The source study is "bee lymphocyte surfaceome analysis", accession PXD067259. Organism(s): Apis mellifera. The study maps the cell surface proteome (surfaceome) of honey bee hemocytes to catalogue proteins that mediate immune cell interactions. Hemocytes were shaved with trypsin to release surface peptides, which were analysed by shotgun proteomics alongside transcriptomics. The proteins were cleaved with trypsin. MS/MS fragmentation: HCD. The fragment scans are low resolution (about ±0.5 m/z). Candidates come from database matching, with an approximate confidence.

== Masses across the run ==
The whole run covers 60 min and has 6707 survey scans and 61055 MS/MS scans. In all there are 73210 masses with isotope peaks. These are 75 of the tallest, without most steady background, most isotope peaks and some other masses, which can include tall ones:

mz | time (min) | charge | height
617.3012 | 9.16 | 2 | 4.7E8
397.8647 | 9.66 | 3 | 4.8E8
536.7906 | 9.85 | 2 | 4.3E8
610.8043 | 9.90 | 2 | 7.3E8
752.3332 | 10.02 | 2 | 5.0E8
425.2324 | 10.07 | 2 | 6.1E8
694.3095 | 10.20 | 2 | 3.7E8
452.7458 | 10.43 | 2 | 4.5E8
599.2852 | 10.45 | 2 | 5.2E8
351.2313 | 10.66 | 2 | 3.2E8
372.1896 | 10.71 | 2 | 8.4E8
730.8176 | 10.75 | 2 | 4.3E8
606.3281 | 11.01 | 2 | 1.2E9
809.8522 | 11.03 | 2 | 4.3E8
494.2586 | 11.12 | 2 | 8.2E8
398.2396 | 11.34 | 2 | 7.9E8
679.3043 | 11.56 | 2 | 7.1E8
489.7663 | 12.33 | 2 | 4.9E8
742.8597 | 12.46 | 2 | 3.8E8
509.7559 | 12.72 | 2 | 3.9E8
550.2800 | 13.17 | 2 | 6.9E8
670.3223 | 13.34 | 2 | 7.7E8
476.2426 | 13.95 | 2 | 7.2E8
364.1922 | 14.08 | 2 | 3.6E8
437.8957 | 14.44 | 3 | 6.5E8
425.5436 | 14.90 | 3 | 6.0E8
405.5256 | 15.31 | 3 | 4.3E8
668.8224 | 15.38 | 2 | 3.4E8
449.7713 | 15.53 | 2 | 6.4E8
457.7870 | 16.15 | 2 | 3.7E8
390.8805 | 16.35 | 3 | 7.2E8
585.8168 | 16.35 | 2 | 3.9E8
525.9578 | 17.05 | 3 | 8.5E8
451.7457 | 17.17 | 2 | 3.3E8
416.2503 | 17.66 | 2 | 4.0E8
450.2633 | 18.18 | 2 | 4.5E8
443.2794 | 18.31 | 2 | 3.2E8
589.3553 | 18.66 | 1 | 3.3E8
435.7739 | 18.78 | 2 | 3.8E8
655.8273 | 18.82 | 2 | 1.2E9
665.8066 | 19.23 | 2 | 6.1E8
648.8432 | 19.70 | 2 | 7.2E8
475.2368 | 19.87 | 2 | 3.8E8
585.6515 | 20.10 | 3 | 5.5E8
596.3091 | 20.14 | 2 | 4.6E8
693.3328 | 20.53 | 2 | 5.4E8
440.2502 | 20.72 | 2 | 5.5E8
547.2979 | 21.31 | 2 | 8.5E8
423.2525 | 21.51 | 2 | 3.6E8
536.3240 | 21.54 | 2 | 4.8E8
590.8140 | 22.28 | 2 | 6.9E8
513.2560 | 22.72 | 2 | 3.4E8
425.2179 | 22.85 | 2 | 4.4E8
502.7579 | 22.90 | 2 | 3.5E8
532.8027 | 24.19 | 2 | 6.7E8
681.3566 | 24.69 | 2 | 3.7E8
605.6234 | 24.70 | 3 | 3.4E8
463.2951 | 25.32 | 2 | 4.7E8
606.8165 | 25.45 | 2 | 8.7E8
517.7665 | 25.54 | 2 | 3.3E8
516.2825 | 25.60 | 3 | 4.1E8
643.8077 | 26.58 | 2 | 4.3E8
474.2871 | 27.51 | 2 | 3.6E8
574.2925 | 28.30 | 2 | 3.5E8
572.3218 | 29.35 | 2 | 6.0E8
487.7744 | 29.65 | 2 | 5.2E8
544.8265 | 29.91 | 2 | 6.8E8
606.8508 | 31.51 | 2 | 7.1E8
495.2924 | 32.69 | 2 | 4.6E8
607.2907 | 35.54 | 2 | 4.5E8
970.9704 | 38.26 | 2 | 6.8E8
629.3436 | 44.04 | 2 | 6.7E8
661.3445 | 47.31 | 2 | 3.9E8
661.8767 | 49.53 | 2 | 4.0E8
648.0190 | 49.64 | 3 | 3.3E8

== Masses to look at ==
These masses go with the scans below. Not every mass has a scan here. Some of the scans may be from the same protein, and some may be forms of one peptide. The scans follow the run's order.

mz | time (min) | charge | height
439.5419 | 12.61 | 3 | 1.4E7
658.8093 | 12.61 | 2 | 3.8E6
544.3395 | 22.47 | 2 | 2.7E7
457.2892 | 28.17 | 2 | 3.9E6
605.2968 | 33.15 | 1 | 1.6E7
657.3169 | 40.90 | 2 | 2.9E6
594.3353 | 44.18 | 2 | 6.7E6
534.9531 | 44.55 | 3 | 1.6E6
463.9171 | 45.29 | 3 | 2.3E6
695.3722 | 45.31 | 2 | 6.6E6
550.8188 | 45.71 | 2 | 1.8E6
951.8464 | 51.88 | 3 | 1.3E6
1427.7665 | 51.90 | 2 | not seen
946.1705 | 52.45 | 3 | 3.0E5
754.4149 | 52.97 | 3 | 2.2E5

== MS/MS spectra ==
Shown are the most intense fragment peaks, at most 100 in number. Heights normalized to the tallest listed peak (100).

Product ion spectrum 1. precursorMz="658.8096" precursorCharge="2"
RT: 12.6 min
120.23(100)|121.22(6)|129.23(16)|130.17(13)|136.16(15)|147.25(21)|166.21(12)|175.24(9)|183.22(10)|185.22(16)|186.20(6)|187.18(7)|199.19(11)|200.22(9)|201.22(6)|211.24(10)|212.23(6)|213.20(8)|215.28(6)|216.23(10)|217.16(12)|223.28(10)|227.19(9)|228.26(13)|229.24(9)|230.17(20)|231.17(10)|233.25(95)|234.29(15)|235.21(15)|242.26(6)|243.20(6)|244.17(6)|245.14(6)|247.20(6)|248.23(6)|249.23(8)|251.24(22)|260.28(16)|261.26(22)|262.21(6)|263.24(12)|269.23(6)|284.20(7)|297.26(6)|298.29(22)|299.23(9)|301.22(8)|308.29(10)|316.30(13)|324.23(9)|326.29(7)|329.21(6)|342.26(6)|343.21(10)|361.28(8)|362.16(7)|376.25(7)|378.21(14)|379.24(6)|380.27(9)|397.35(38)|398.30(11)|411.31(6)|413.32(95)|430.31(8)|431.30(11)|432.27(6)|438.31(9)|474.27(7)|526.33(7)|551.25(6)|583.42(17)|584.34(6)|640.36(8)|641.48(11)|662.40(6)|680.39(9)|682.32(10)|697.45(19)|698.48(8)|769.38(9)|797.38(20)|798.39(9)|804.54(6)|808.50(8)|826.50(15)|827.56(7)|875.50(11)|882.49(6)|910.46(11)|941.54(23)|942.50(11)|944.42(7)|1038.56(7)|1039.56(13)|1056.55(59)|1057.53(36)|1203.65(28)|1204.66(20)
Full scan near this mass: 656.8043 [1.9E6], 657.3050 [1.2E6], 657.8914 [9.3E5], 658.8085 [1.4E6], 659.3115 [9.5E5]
Candidate: IFDDENGEHLK
Estimated probability: 0.99
Competing matches: nothing close
Protein: Quinone oxidoreductase-like protein 2-like (LOC552665, A0A7M6UW21)
Assigned peaks: y1 (147.25), y2 (260.28), y3 (397.35), y4 (526.33), y5 (583.42), y6 (697.45), y7 (826.50), y8 (941.54), y9 (1056.55), y10 (1203.65), b2 (261.26), b3 (376.25), y1-H2O (129.23), y2-H2O (242.26), y6-NH3 (680.39), y7-H2O (808.50), y9-H2O (1038.56), b4-NH3 (474.27), a2 (233.25), y9-NH3 or b9-H2O (1039.56), imm F (120.23), y3 isotope (398.30), y5 isotope (584.34), y6 isotope (698.48), y7 isotope (827.56), y8 isotope (942.50), y10 isotope (1204.66)

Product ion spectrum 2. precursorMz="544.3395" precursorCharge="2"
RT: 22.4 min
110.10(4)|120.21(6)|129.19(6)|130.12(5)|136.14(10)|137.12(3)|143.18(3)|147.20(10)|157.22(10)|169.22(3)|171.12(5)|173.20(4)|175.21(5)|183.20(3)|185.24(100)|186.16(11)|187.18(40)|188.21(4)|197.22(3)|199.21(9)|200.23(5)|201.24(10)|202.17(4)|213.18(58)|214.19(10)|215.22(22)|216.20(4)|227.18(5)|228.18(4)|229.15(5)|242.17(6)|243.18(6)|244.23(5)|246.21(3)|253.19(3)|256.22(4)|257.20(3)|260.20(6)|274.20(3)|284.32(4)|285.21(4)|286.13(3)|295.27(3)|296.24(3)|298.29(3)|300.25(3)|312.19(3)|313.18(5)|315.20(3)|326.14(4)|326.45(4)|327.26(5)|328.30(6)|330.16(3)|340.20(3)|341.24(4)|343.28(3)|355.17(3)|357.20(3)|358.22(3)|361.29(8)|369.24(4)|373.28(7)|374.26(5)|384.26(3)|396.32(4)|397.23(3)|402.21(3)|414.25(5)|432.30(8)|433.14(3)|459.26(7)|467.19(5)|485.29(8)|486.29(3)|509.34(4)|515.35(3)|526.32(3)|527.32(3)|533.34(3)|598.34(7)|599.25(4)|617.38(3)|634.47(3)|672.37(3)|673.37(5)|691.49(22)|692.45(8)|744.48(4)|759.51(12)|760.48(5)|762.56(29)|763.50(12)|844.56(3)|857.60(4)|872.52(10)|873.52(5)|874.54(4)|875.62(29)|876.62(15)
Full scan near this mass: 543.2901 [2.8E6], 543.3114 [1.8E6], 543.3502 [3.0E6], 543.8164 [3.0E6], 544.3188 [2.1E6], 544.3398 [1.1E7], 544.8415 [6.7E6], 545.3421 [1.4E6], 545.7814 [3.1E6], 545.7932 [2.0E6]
Candidate: IVIAGTTATIK
Estimated probability: 0.99
Competing matches: nothing close
Protein: Quinone oxidoreductase-like protein 2-like (LOC552665, A0A7M6UW21)
Assigned peaks: y1 (147.20), y2 (260.20), y3 (361.29), y4 (432.30), y5 (533.34), y6 (634.47), y7 (691.49), y8 (762.56), y9 (875.62), b2 (213.18), y1-H2O (129.19), y3-H2O (343.28), y5-H2O (515.35), y6-NH3 (617.38), y8-H2O (744.48), y9-H2O (857.60), a2 (185.24), a3 (298.29), y4 isotope (433.14), y7 isotope (692.45), y8 isotope (763.50), y9 isotope (876.62)

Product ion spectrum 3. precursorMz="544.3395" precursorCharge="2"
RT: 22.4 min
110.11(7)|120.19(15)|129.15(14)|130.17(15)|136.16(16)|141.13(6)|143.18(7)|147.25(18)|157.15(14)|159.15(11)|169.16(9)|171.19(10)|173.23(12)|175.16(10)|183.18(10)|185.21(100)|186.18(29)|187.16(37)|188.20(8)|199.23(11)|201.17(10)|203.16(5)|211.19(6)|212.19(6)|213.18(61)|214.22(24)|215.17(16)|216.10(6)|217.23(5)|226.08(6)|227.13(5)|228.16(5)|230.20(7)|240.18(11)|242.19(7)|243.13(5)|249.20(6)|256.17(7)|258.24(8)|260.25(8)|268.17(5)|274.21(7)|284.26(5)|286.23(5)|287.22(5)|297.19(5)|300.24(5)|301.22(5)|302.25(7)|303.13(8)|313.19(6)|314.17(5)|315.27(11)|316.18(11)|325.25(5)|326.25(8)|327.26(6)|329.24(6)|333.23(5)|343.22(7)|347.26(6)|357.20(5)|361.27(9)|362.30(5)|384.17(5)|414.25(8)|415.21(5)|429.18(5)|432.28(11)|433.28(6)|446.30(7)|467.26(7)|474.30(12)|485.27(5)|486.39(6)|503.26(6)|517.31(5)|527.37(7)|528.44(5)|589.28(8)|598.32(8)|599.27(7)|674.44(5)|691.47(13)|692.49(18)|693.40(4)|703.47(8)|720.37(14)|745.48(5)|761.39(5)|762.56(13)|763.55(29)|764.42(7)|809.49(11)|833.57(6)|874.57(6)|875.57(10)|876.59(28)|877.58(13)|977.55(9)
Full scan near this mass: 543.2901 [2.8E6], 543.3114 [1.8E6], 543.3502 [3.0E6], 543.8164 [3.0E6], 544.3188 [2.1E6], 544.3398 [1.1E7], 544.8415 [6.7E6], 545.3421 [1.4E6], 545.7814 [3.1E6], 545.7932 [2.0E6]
The same precursor as scan 2 and at about the same time. Recurring here: scan 2's b2, y1, y2, y3, y4, y7, y8 and y9.
Candidate: IVIAGTTATIK
Estimated probability: 0.99
Competing matches: nothing close
Protein: Quinone oxidoreductase-like protein 2-like (LOC552665, A0A7M6UW21)
Assigned peaks: y1 (147.25), y2 (260.25), y3 (361.27), y4 (432.28), y7 (691.47), y8 (762.56), y9 (875.57), b2 (213.18), b3 (326.25), y1-H2O (129.15), y1-NH3 (130.17), y7-NH3 (674.44), y8-NH3 (745.48), a2 (185.21)

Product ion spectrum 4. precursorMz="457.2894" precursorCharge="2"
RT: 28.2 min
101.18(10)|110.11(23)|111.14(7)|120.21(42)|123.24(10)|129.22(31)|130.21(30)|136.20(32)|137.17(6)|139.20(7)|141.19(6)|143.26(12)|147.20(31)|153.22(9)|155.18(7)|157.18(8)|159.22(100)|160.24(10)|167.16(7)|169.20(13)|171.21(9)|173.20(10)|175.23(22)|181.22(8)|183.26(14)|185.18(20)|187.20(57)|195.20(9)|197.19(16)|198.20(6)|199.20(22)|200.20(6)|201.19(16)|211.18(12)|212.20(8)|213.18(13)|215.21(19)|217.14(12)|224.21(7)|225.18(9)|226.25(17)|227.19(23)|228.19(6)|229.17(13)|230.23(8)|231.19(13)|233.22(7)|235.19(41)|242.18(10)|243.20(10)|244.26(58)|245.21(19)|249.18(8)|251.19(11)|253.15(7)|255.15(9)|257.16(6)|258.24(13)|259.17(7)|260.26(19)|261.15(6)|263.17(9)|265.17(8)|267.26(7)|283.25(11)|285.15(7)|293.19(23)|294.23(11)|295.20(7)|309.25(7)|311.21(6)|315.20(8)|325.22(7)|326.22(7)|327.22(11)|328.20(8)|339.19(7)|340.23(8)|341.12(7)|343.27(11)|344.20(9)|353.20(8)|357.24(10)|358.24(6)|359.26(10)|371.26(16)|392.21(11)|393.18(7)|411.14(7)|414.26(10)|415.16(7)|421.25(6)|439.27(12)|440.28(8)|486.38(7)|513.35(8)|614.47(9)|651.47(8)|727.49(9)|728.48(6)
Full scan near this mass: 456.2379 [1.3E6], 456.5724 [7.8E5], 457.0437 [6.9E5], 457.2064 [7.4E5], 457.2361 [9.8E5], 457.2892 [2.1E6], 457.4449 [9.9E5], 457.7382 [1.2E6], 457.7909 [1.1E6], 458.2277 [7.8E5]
Candidate: SVLTVGLPK
Estimated probability: 0.99
Competing matches: nothing close
Protein: Quinone oxidoreductase-like protein 2-like (LOC552665, A0A7M6UW21)
Assigned peaks: y1 (147.20), y2 (244.26), y3 (357.24), y4 (414.26), y5 (513.35), y6 (614.47), y7 (727.49), b2 (187.20), y1-H2O (129.22), y2-H2O (226.25), b2-H2O (169.20), a2 (159.22)

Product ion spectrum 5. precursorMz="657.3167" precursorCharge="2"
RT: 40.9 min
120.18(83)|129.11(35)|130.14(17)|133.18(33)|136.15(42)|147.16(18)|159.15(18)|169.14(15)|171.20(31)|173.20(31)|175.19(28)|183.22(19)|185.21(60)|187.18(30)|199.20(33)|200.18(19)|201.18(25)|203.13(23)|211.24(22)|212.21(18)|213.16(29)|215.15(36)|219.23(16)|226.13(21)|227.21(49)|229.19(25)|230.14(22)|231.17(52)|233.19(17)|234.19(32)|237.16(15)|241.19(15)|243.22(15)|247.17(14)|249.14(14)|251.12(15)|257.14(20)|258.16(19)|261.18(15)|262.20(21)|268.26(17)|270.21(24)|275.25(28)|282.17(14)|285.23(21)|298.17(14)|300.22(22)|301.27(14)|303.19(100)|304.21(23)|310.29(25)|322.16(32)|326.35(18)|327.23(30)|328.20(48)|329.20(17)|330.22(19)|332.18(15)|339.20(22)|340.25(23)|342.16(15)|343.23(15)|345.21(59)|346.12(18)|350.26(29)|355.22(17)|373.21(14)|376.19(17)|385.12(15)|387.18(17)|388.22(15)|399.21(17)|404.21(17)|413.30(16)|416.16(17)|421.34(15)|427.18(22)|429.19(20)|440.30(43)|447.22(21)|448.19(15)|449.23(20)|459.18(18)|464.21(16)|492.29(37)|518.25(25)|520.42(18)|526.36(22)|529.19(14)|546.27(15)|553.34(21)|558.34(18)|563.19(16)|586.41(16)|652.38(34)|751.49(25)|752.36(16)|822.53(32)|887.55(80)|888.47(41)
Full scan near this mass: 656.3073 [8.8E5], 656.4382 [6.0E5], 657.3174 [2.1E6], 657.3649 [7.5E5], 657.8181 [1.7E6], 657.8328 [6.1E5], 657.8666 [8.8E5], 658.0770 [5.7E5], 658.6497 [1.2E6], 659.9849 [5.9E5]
Candidate: DDNFAVVLHHF
Estimated probability: 0.99
Competing matches: nothing close
Protein: Quinone oxidoreductase-like protein 2-like (LOC552665, A0A7M6UW21)
Assigned peaks: y2 (303.19), y3 (440.30), y4 (553.34), y5 (652.38), y6 (751.49), y7 (822.53), b2 (231.17), b3 (345.21), b4 (492.29), b5 (563.19), y2-H2O (285.23), b2-H2O (213.16), b3-NH3 (328.20), b5-NH3 (546.27), a2 (203.13), a4 (464.21), imm F (120.18), y6 isotope (752.36)

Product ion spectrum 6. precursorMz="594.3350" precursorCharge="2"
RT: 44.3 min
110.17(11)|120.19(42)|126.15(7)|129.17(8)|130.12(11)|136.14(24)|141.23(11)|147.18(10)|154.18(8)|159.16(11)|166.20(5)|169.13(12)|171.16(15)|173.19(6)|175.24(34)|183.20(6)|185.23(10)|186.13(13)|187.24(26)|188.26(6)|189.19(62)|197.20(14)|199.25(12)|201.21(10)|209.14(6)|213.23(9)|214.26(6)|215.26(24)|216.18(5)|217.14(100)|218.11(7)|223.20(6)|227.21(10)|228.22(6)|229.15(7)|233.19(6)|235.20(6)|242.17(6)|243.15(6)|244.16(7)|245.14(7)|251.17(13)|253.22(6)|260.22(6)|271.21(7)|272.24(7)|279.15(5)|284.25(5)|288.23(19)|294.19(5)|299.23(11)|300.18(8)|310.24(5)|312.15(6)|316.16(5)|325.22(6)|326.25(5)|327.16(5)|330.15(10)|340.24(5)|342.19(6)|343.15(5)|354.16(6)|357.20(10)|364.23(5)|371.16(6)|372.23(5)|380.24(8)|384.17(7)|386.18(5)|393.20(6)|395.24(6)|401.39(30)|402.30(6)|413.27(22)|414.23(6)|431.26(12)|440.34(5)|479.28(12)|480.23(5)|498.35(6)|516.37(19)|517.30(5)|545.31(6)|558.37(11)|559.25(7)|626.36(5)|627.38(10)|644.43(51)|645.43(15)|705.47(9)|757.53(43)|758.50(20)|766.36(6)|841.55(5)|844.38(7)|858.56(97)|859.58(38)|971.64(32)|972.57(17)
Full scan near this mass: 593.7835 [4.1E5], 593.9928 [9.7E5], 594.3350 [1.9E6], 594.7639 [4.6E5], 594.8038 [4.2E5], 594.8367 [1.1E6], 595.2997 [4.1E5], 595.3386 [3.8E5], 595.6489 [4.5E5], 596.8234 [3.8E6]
Candidate: SEITIQDLLR
Estimated probability: 0.99
Competing matches: nothing close
Protein: Quinone oxidoreductase-like protein 2-like (LOC552665, A0A7M6UW21)
Assigned peaks: y1 (175.24), y2 (288.23), y3 (401.39), y4 (516.37), y5 (644.43), y6 (757.53), y7 (858.56), y8 (971.64), b2 (217.14), b3 (330.15), b4 (431.26), y2-NH3 (271.21), y4-H2O (498.35), y5-H2O (626.36), y5-NH3 (627.38), y7-NH3 (841.55), b3-H2O (312.15), b4-H2O (413.27), a2 (189.19), y3 isotope (402.30), b4-H2O isotope (414.23), y4 isotope (517.30), y5 isotope (645.43), y6 isotope (758.50), y7 isotope (859.58), y8 isotope (972.57)

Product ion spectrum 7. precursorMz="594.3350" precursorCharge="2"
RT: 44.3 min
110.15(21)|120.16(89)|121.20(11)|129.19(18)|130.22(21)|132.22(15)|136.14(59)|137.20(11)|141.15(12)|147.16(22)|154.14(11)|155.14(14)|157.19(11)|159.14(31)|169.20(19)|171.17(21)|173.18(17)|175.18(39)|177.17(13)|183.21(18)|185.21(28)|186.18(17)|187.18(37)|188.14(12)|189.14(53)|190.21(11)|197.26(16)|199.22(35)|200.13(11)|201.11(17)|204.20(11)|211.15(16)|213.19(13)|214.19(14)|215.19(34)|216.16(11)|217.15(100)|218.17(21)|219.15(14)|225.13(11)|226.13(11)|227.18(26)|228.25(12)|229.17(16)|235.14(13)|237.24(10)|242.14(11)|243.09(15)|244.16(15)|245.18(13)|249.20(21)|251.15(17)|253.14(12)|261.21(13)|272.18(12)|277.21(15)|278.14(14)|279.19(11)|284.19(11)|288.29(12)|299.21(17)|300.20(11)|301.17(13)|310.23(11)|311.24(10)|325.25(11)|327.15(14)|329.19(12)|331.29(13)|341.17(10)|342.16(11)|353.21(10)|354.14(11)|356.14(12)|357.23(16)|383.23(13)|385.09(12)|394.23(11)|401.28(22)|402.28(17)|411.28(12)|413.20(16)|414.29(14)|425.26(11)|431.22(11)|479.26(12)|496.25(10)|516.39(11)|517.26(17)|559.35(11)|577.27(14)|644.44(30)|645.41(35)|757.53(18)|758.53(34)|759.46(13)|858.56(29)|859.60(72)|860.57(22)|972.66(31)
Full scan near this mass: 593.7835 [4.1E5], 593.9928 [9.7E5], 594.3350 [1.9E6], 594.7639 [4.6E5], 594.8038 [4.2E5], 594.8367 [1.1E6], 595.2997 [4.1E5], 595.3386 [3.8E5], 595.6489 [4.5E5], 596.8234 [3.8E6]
The same precursor as scan 6 and at about the same time. Recurring here: that scan's b4, y1, y2, y3, y4, y5, y6 and y7.
Candidate: SEITIQDLLR
Estimated probability: 0.90
Competing matches: nothing close
Protein: Quinone oxidoreductase-like protein 2-like (LOC552665, A0A7M6UW21)
Assigned peaks: y1 (175.18), y2 (288.29), y3 (401.28), y4 (516.39), y5 (644.44), y6 (757.53), y7 (858.56), b2 (217.15), b4 (431.22), y1-H2O (157.19), b2-H2O (199.22), b4-H2O (413.20), a2 (189.14)

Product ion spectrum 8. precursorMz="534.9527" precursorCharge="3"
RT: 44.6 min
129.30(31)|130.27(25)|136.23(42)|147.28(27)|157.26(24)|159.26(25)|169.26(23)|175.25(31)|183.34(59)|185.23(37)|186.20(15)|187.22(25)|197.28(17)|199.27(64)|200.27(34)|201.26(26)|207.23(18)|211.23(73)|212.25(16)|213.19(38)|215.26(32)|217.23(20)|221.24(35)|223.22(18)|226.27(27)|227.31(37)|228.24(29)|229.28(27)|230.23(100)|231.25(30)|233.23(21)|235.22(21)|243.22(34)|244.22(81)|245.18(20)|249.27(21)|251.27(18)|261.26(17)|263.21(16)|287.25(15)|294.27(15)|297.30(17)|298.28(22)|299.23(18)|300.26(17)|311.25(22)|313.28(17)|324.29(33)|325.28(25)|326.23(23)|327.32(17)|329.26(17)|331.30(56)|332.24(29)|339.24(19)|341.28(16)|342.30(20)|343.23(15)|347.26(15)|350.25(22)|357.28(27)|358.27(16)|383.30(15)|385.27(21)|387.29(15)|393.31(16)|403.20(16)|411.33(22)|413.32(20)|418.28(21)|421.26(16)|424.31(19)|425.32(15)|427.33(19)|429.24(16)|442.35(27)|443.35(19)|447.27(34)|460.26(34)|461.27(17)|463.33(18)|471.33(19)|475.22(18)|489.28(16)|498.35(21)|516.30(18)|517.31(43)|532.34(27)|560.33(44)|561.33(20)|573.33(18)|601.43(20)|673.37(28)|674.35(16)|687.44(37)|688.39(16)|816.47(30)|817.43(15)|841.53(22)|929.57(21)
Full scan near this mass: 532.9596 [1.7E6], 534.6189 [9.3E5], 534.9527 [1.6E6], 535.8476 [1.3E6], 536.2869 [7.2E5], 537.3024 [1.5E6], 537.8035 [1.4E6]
Candidate: FSDPLILENIESPK as its M+1 isotope
Estimated probability: 0.99
Competing matches: nothing close
Protein: Quinone oxidoreductase-like protein 2-like (LOC552665, A0A7M6UW21)
Assigned peaks: y1 (147.28), y2 (244.22), y3 (331.30), y4 (460.26), y5 (573.33), y6 (687.44), y7 (816.47), y8 (929.57), b2 (235.22), b3 (350.25), b4 (447.27), b5 (560.33), b6 (673.37), y3-H2O (313.28), b4-H2O (429.24), b5 isotope (561.33), b6 isotope (674.35), y6 isotope (688.39), y7 isotope (817.43)

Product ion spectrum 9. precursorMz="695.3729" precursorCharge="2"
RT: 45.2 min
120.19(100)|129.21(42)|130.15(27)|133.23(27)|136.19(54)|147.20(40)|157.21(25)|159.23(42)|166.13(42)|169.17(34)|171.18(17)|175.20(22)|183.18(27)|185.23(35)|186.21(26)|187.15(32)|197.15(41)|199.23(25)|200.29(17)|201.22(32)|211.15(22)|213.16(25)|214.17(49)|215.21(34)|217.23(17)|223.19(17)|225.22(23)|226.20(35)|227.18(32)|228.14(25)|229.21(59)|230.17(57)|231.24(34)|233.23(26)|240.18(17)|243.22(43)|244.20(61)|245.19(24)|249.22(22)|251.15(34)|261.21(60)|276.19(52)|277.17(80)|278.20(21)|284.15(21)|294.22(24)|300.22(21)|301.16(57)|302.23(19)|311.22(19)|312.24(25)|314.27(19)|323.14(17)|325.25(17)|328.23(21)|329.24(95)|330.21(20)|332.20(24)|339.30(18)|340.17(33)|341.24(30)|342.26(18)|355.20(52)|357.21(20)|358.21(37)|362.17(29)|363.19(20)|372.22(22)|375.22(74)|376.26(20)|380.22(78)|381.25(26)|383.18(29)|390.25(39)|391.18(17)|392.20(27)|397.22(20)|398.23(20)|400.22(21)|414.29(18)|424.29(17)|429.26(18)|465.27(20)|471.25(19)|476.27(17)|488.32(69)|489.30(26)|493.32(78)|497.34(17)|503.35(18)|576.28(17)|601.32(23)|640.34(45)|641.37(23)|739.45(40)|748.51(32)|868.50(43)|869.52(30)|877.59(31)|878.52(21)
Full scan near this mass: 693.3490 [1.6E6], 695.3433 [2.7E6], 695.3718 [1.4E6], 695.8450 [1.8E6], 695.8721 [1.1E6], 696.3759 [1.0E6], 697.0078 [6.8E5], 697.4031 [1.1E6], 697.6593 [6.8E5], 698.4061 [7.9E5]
Candidate: VNDALEFILNNK
Estimated probability: 0.99
Competing matches: nothing close
Protein: Quinone oxidoreductase-like protein 2-like (LOC552665, A0A7M6UW21)
Assigned peaks: y1 (147.20), y2 (261.21), y3 (375.22), y4 (488.32), y5 (601.32), y6 (748.51), y7 (877.59), b2 (214.17), b3 (329.24), b4 (400.22), y2-H2O (243.22), y3-H2O (357.21), y4-NH3 (471.25), b2-NH3 (197.15), b3-H2O (311.22), b3-NH3 (312.24), b4-NH3 (383.18), a3 (301.16), a4 (372.22), imm F (120.19), y3 isotope (376.26), y4 isotope (489.30), y7 isotope (878.52)

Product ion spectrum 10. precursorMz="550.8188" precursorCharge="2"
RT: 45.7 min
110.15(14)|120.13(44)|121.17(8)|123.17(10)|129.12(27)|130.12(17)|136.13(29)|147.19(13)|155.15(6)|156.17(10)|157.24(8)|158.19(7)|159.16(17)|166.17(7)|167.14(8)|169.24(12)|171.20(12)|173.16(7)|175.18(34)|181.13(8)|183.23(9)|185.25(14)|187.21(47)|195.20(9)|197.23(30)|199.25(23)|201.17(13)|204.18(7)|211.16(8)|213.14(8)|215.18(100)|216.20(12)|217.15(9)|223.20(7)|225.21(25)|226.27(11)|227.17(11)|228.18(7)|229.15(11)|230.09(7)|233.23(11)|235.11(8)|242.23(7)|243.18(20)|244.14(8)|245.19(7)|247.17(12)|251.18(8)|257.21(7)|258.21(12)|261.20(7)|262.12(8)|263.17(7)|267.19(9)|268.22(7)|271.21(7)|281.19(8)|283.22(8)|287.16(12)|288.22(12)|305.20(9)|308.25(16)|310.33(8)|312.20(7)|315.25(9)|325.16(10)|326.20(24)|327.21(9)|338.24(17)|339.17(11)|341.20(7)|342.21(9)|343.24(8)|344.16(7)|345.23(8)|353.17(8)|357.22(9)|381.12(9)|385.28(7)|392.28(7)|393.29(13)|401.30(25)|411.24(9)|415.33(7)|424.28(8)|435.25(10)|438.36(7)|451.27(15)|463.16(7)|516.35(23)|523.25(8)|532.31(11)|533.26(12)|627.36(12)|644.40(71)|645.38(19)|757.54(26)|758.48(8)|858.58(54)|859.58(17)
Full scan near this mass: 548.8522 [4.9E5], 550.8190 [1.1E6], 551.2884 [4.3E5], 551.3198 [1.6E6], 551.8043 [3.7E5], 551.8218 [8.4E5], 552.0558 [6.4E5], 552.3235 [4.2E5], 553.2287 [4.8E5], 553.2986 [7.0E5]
Relative to scan 6, this peptide measures about 87.03 Da lighter. Recurring here: scan 6's y1, y2, y3, y4, y5, y6 and y7. Shifted by that mass: that scan's b3 to 243.18 (b2 here).
Candidate: EITIQDLLR
Estimated probability: 0.99
Competing matches: nothing close
Protein: Quinone oxidoreductase-like protein 2-like (LOC552665, A0A7M6UW21)
Assigned peaks: y1 (175.18), y2 (288.22), y3 (401.30), y4 (516.35), y5 (644.40), y6 (757.54), y7 (858.58), b2 (243.18), y2-NH3 (271.21), y5-NH3 (627.36), b2-H2O (225.21), b3-H2O (326.20), a2 (215.18), y5 isotope (645.38), y6 isotope (758.48), y7 isotope (859.58)

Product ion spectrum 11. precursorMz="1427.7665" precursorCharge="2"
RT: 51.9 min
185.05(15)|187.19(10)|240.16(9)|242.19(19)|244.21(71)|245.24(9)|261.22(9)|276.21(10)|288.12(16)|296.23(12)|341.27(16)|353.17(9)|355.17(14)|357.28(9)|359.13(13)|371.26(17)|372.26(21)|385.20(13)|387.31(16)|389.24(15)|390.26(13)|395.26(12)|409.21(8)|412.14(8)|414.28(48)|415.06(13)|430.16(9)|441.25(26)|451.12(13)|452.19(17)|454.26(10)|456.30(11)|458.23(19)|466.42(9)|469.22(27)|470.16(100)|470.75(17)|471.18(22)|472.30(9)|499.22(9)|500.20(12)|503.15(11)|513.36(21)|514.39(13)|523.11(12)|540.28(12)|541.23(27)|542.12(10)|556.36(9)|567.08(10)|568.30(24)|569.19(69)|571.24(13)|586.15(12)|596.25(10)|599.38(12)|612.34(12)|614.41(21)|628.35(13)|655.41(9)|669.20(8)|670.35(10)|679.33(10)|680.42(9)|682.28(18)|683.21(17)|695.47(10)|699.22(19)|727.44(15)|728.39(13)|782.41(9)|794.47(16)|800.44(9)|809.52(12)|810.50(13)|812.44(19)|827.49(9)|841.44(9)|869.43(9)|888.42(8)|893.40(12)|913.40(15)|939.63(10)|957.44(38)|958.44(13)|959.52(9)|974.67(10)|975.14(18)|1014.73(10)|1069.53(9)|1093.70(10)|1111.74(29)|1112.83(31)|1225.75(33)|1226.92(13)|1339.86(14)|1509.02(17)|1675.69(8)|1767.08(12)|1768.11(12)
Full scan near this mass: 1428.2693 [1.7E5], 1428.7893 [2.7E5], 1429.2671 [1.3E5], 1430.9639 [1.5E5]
Candidate: QAGDDVLQFIEEGLINPTSVLTVGLPK as its M+1 isotope
Estimated probability: 0.99
Competing matches: nothing close
Protein: Quinone oxidoreductase-like protein 2-like (LOC552665, A0A7M6UW21)
Assigned peaks: y2 (244.21), y3 (357.28), y4 (414.28), y5 (513.36), y6 (614.41), y7 (727.44), y10 (1014.73), y11 (1111.74), y12 (1225.75), y15 (1509.02), y17 (1767.08), b4 (372.26), b6 (586.15), b7 (699.22), b8 (827.49), y11-H2O (1093.70), b3-NH3 (240.16), b4-NH3 (355.17), b5-H2O (469.22), b5-NH3 (470.16), b6-H2O (568.30), b6-NH3 (569.19), b7-NH3 (682.28), b9-NH3 (957.44), b10-H2O (1069.53), y8-NH3 or b8-H2O (809.52), b9-NH3 isotope (958.44), y12 isotope (1226.92), y17 isotope (1768.11)

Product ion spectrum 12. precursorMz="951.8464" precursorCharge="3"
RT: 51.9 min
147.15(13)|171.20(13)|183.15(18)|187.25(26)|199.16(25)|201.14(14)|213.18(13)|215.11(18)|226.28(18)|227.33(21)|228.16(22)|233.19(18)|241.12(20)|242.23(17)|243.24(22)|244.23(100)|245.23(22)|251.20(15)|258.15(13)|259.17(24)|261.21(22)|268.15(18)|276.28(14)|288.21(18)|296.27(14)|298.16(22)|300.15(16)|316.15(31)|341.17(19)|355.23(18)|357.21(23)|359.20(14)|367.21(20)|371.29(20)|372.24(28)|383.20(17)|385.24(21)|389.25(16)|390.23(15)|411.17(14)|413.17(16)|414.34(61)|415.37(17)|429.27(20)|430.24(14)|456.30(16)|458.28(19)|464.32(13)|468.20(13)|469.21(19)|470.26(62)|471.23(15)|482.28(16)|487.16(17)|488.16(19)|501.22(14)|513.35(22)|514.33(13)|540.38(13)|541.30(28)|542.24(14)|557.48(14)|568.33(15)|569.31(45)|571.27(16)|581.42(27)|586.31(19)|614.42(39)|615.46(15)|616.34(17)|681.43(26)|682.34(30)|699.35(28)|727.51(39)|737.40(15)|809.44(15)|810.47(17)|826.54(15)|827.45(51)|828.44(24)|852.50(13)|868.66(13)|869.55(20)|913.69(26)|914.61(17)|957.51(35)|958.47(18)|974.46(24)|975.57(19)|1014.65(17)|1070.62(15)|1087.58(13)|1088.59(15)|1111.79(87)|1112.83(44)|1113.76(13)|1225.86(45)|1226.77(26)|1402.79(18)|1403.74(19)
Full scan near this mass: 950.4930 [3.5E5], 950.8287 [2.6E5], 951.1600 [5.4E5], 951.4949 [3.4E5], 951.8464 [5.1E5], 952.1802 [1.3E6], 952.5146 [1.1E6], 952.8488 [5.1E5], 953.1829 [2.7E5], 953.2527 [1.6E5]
Relative to scan 4, this peptide measures about 1939.95 Da heavier. The peaks in common include that scan's y1, y2, y3, y4, y5, y6 and y7.
Candidate: QAGDDVLQFIEEGLINPTSVLTVGLPK
Estimated probability: 0.99
Competing matches: nothing close
Protein: Quinone oxidoreductase-like protein 2-like (LOC552665, A0A7M6UW21)
Assigned peaks: y1 (147.15), y2 (244.23), y3 (357.21), y4 (414.34), y5 (513.35), y6 (614.42), y7 (727.51), y8 (826.54), y9 (913.69), y10 (1014.65), y11 (1111.79), y12 (1225.86), b4 (372.24), b5 (487.16), b6 (586.31), b7 (699.35), b8 (827.45), b9 (974.46), b10 (1087.58), b13 (1402.79), b2-NH3 (183.15), b4-NH3 (355.23), b5-H2O (469.21), b5-NH3 (470.26), b6-H2O (568.33), b6-NH3 (569.31), b7-NH3 (682.34), b8-H2O (809.44), b9-NH3 (957.51), b10-NH3 (1070.62), y4 isotope (415.37), b5-NH3 isotope (471.23), y6 isotope (615.46), b8 isotope (828.44), y9 isotope (914.61), b9-NH3 isotope (958.47), y11 isotope (1112.83), y12 isotope (1226.77), b13 isotope (1403.74)

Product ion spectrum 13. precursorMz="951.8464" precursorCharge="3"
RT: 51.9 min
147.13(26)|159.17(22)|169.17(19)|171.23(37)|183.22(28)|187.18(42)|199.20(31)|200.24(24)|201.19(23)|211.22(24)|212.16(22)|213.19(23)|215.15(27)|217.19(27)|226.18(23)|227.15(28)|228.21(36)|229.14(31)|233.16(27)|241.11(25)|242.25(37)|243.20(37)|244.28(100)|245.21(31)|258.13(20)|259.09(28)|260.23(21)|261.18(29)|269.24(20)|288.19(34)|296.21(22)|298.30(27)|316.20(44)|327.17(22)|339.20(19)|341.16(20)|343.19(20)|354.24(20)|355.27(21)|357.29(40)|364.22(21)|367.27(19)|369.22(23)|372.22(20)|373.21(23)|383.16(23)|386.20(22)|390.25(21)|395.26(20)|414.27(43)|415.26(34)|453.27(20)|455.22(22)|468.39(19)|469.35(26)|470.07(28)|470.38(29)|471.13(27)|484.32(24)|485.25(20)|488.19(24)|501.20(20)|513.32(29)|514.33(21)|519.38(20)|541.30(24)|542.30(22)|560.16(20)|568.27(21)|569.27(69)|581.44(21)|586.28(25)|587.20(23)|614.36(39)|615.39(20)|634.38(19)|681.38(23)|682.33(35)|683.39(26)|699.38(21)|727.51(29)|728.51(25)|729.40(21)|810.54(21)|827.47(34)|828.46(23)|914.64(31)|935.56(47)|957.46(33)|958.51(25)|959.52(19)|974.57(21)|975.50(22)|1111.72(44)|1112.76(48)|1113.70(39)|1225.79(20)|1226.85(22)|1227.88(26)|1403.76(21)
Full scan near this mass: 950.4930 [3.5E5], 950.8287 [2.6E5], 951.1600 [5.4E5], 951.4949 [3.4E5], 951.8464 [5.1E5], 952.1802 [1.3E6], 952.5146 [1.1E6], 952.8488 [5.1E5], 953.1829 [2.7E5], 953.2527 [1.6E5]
Same precursor as scan 12 and at about the same time. Recurring here: that scan's y2, y3, y4, y5, y6, y7, y11 and y12.
Candidate: QAGDDVLQFIEEGLINPTSVLTVGLPK
Estimated probability: 0.99
Competing matches: nothing close
Protein: Quinone oxidoreductase-like protein 2-like (LOC552665, A0A7M6UW21)
Assigned peaks: y1 (147.13), y2 (244.28), y3 (357.29), y4 (414.27), y5 (513.32), y6 (614.36), y7 (727.51), y11 (1111.72), y12 (1225.79), b4 (372.22), b6 (586.28), b7 (699.38), b8 (827.47), b9 (974.57), y2-H2O (226.18), y2-NH3 (227.15), b6-H2O (568.27), b6-NH3 (569.27), b7-H2O (681.38), b7-NH3 (682.33), b9-NH3 (957.46), y6 isotope (615.39), b8 isotope (828.46), b9-NH3 isotope (958.51)

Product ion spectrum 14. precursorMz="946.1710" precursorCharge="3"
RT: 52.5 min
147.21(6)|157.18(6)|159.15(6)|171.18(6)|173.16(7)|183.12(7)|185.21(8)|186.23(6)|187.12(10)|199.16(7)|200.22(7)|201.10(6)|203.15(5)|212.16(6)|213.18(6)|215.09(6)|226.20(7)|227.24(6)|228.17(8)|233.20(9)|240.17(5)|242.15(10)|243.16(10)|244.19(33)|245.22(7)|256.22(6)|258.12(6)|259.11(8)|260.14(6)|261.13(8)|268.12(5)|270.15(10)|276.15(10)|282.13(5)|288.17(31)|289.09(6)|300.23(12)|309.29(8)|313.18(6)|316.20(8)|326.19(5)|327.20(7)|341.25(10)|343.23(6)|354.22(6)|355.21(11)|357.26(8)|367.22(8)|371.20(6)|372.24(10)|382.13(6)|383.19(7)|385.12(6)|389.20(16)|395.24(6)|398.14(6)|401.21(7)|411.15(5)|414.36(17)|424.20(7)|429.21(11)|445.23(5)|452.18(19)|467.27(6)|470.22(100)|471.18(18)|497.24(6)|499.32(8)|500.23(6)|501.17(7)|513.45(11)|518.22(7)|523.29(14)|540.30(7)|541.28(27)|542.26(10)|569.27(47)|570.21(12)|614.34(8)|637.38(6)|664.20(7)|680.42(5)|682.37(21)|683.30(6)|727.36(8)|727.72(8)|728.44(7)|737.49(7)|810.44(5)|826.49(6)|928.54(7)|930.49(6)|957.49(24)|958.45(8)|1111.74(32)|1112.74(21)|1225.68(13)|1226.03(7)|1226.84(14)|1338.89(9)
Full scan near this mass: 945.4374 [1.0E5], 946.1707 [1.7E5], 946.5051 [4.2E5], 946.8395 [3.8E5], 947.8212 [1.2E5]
Compared with scan 12, the neutral mass is about 17.03 Da lighter. The peaks in common include that scan's y1, y2, y3, y4, y5, y11 and y12. Moved by the same mass: that scan's b4 to 355.21, b5 to 470.22, b6 to 569.27, b7 to 682.37, b8 to 810.44.
Candidate: (-17.03)-QAGDDVLQFIEEGLINPTSVLTVGLPK
Estimated probability: 0.99
Competing matches: nothing close
Protein: Quinone oxidoreductase-like protein 2-like (LOC552665, A0A7M6UW21)
Assigned peaks: y1 (147.21), y2 (244.19), y3 (357.26), y4 (414.36), y5 (513.45), y11 (1111.74), y12 (1225.68), y13 (1338.89), b2 (183.12), b3 (240.17), b4 (355.21), b5 (470.22), b6 (569.27), b7 (682.37), b8 (810.44), b9 (957.49), y2-H2O (226.20), b5-H2O (452.18), a3 (212.16), a4 (327.20), a6 (541.28), b5 isotope (471.18), b6 isotope (570.21), b7 isotope (683.30), b9 isotope (958.45), y11 isotope (1112.74)

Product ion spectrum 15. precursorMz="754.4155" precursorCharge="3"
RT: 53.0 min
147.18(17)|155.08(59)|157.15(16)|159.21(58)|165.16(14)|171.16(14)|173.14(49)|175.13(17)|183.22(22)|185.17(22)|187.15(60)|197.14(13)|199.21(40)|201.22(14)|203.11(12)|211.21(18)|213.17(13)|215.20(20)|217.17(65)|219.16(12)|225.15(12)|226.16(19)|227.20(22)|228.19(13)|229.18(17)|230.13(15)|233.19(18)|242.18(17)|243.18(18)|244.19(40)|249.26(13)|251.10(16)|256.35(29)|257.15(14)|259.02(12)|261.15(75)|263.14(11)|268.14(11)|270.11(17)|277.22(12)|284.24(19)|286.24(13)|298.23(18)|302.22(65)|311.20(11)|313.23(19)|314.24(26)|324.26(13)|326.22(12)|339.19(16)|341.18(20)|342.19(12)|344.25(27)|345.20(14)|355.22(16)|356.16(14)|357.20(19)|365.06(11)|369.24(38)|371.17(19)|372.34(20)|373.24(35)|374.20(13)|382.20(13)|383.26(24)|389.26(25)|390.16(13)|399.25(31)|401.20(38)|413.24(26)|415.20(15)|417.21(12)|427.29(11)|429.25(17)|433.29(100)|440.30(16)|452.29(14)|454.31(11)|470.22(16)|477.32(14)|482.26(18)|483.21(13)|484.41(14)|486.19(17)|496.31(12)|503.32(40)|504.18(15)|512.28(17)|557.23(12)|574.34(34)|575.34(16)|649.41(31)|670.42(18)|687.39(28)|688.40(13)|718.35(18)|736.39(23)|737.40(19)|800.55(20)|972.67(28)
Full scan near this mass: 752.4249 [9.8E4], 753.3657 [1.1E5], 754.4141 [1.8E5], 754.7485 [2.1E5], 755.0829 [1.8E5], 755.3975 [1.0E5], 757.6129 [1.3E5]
Candidate: SVDVVGLLDDYITALIALENK
Estimated probability: 0.99
Competing matches: nothing close
Protein: Quinone oxidoreductase-like protein 2-like (LOC552665, A0A7M6UW21)
Assigned peaks: y1 (147.18), y2 (261.15), y4 (503.32), y5 (574.34), y6 (687.39), y7 (800.55), y9 (972.67), b2 (187.15), b3 (302.22), b4 (401.20), b7 (670.42), y2-H2O (243.18), y2-NH3 (244.19), b4-H2O (383.26), b5-H2O (482.26), a2 (159.21), y3-NH3 or a4 (373.24), y4 isotope (504.18), y5 isotope (575.34), y6 isotope (688.40)

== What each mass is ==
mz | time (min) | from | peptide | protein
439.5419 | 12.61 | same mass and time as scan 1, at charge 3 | IFDDENGEHLK | Quinone oxidoreductase-like protein 2-like (A0A7M6UW21)
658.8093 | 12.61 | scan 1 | IFDDENGEHLK | Quinone oxidoreductase-like protein 2-like (A0A7M6UW21)
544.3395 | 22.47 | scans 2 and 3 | IVIAGTTATIK | Quinone oxidoreductase-like protein 2-like (A0A7M6UW21)
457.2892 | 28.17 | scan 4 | SVLTVGLPK | Quinone oxidoreductase-like protein 2-like (A0A7M6UW21)
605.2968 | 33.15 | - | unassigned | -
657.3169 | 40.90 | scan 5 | DDNFAVVLHHF | Quinone oxidoreductase-like protein 2-like (A0A7M6UW21)
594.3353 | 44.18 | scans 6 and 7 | SEITIQDLLR | Quinone oxidoreductase-like protein 2-like (A0A7M6UW21)
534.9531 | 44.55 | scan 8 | FSDPLILENIESPK as its M+1 isotope | Quinone oxidoreductase-like protein 2-like (A0A7M6UW21)
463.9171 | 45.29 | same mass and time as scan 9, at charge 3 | VNDALEFILNNK | Quinone oxidoreductase-like protein 2-like (A0A7M6UW21)
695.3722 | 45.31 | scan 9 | VNDALEFILNNK | Quinone oxidoreductase-like protein 2-like (A0A7M6UW21)
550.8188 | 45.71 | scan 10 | EITIQDLLR | Quinone oxidoreductase-like protein 2-like (A0A7M6UW21)
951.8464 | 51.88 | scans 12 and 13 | QAGDDVLQFIEEGLINPTSVLTVGLPK | Quinone oxidoreductase-like protein 2-like (A0A7M6UW21)
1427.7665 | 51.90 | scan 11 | QAGDDVLQFIEEGLINPTSVLTVGLPK as its M+1 isotope | Quinone oxidoreductase-like protein 2-like (A0A7M6UW21)
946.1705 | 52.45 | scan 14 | (-17.03)-QAGDDVLQFIEEGLINPTSVLTVGLPK | Quinone oxidoreductase-like protein 2-like (A0A7M6UW21)
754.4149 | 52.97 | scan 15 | SVDVVGLLDDYITALIALENK | Quinone oxidoreductase-like protein 2-like (A0A7M6UW21)

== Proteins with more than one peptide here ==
- Scans 1, 2, 3, 4, 5, 6, 7, 8, 9, 10, 11, 12, 13, 14 and 15: 10 peptides of Quinone oxidoreductase-like protein 2-like (LOC552665, A0A7M6UW21). These scans cover residues 65-78, 173-193, 272-282, 294-314, 320-330 and 360-398 of its 410 residues.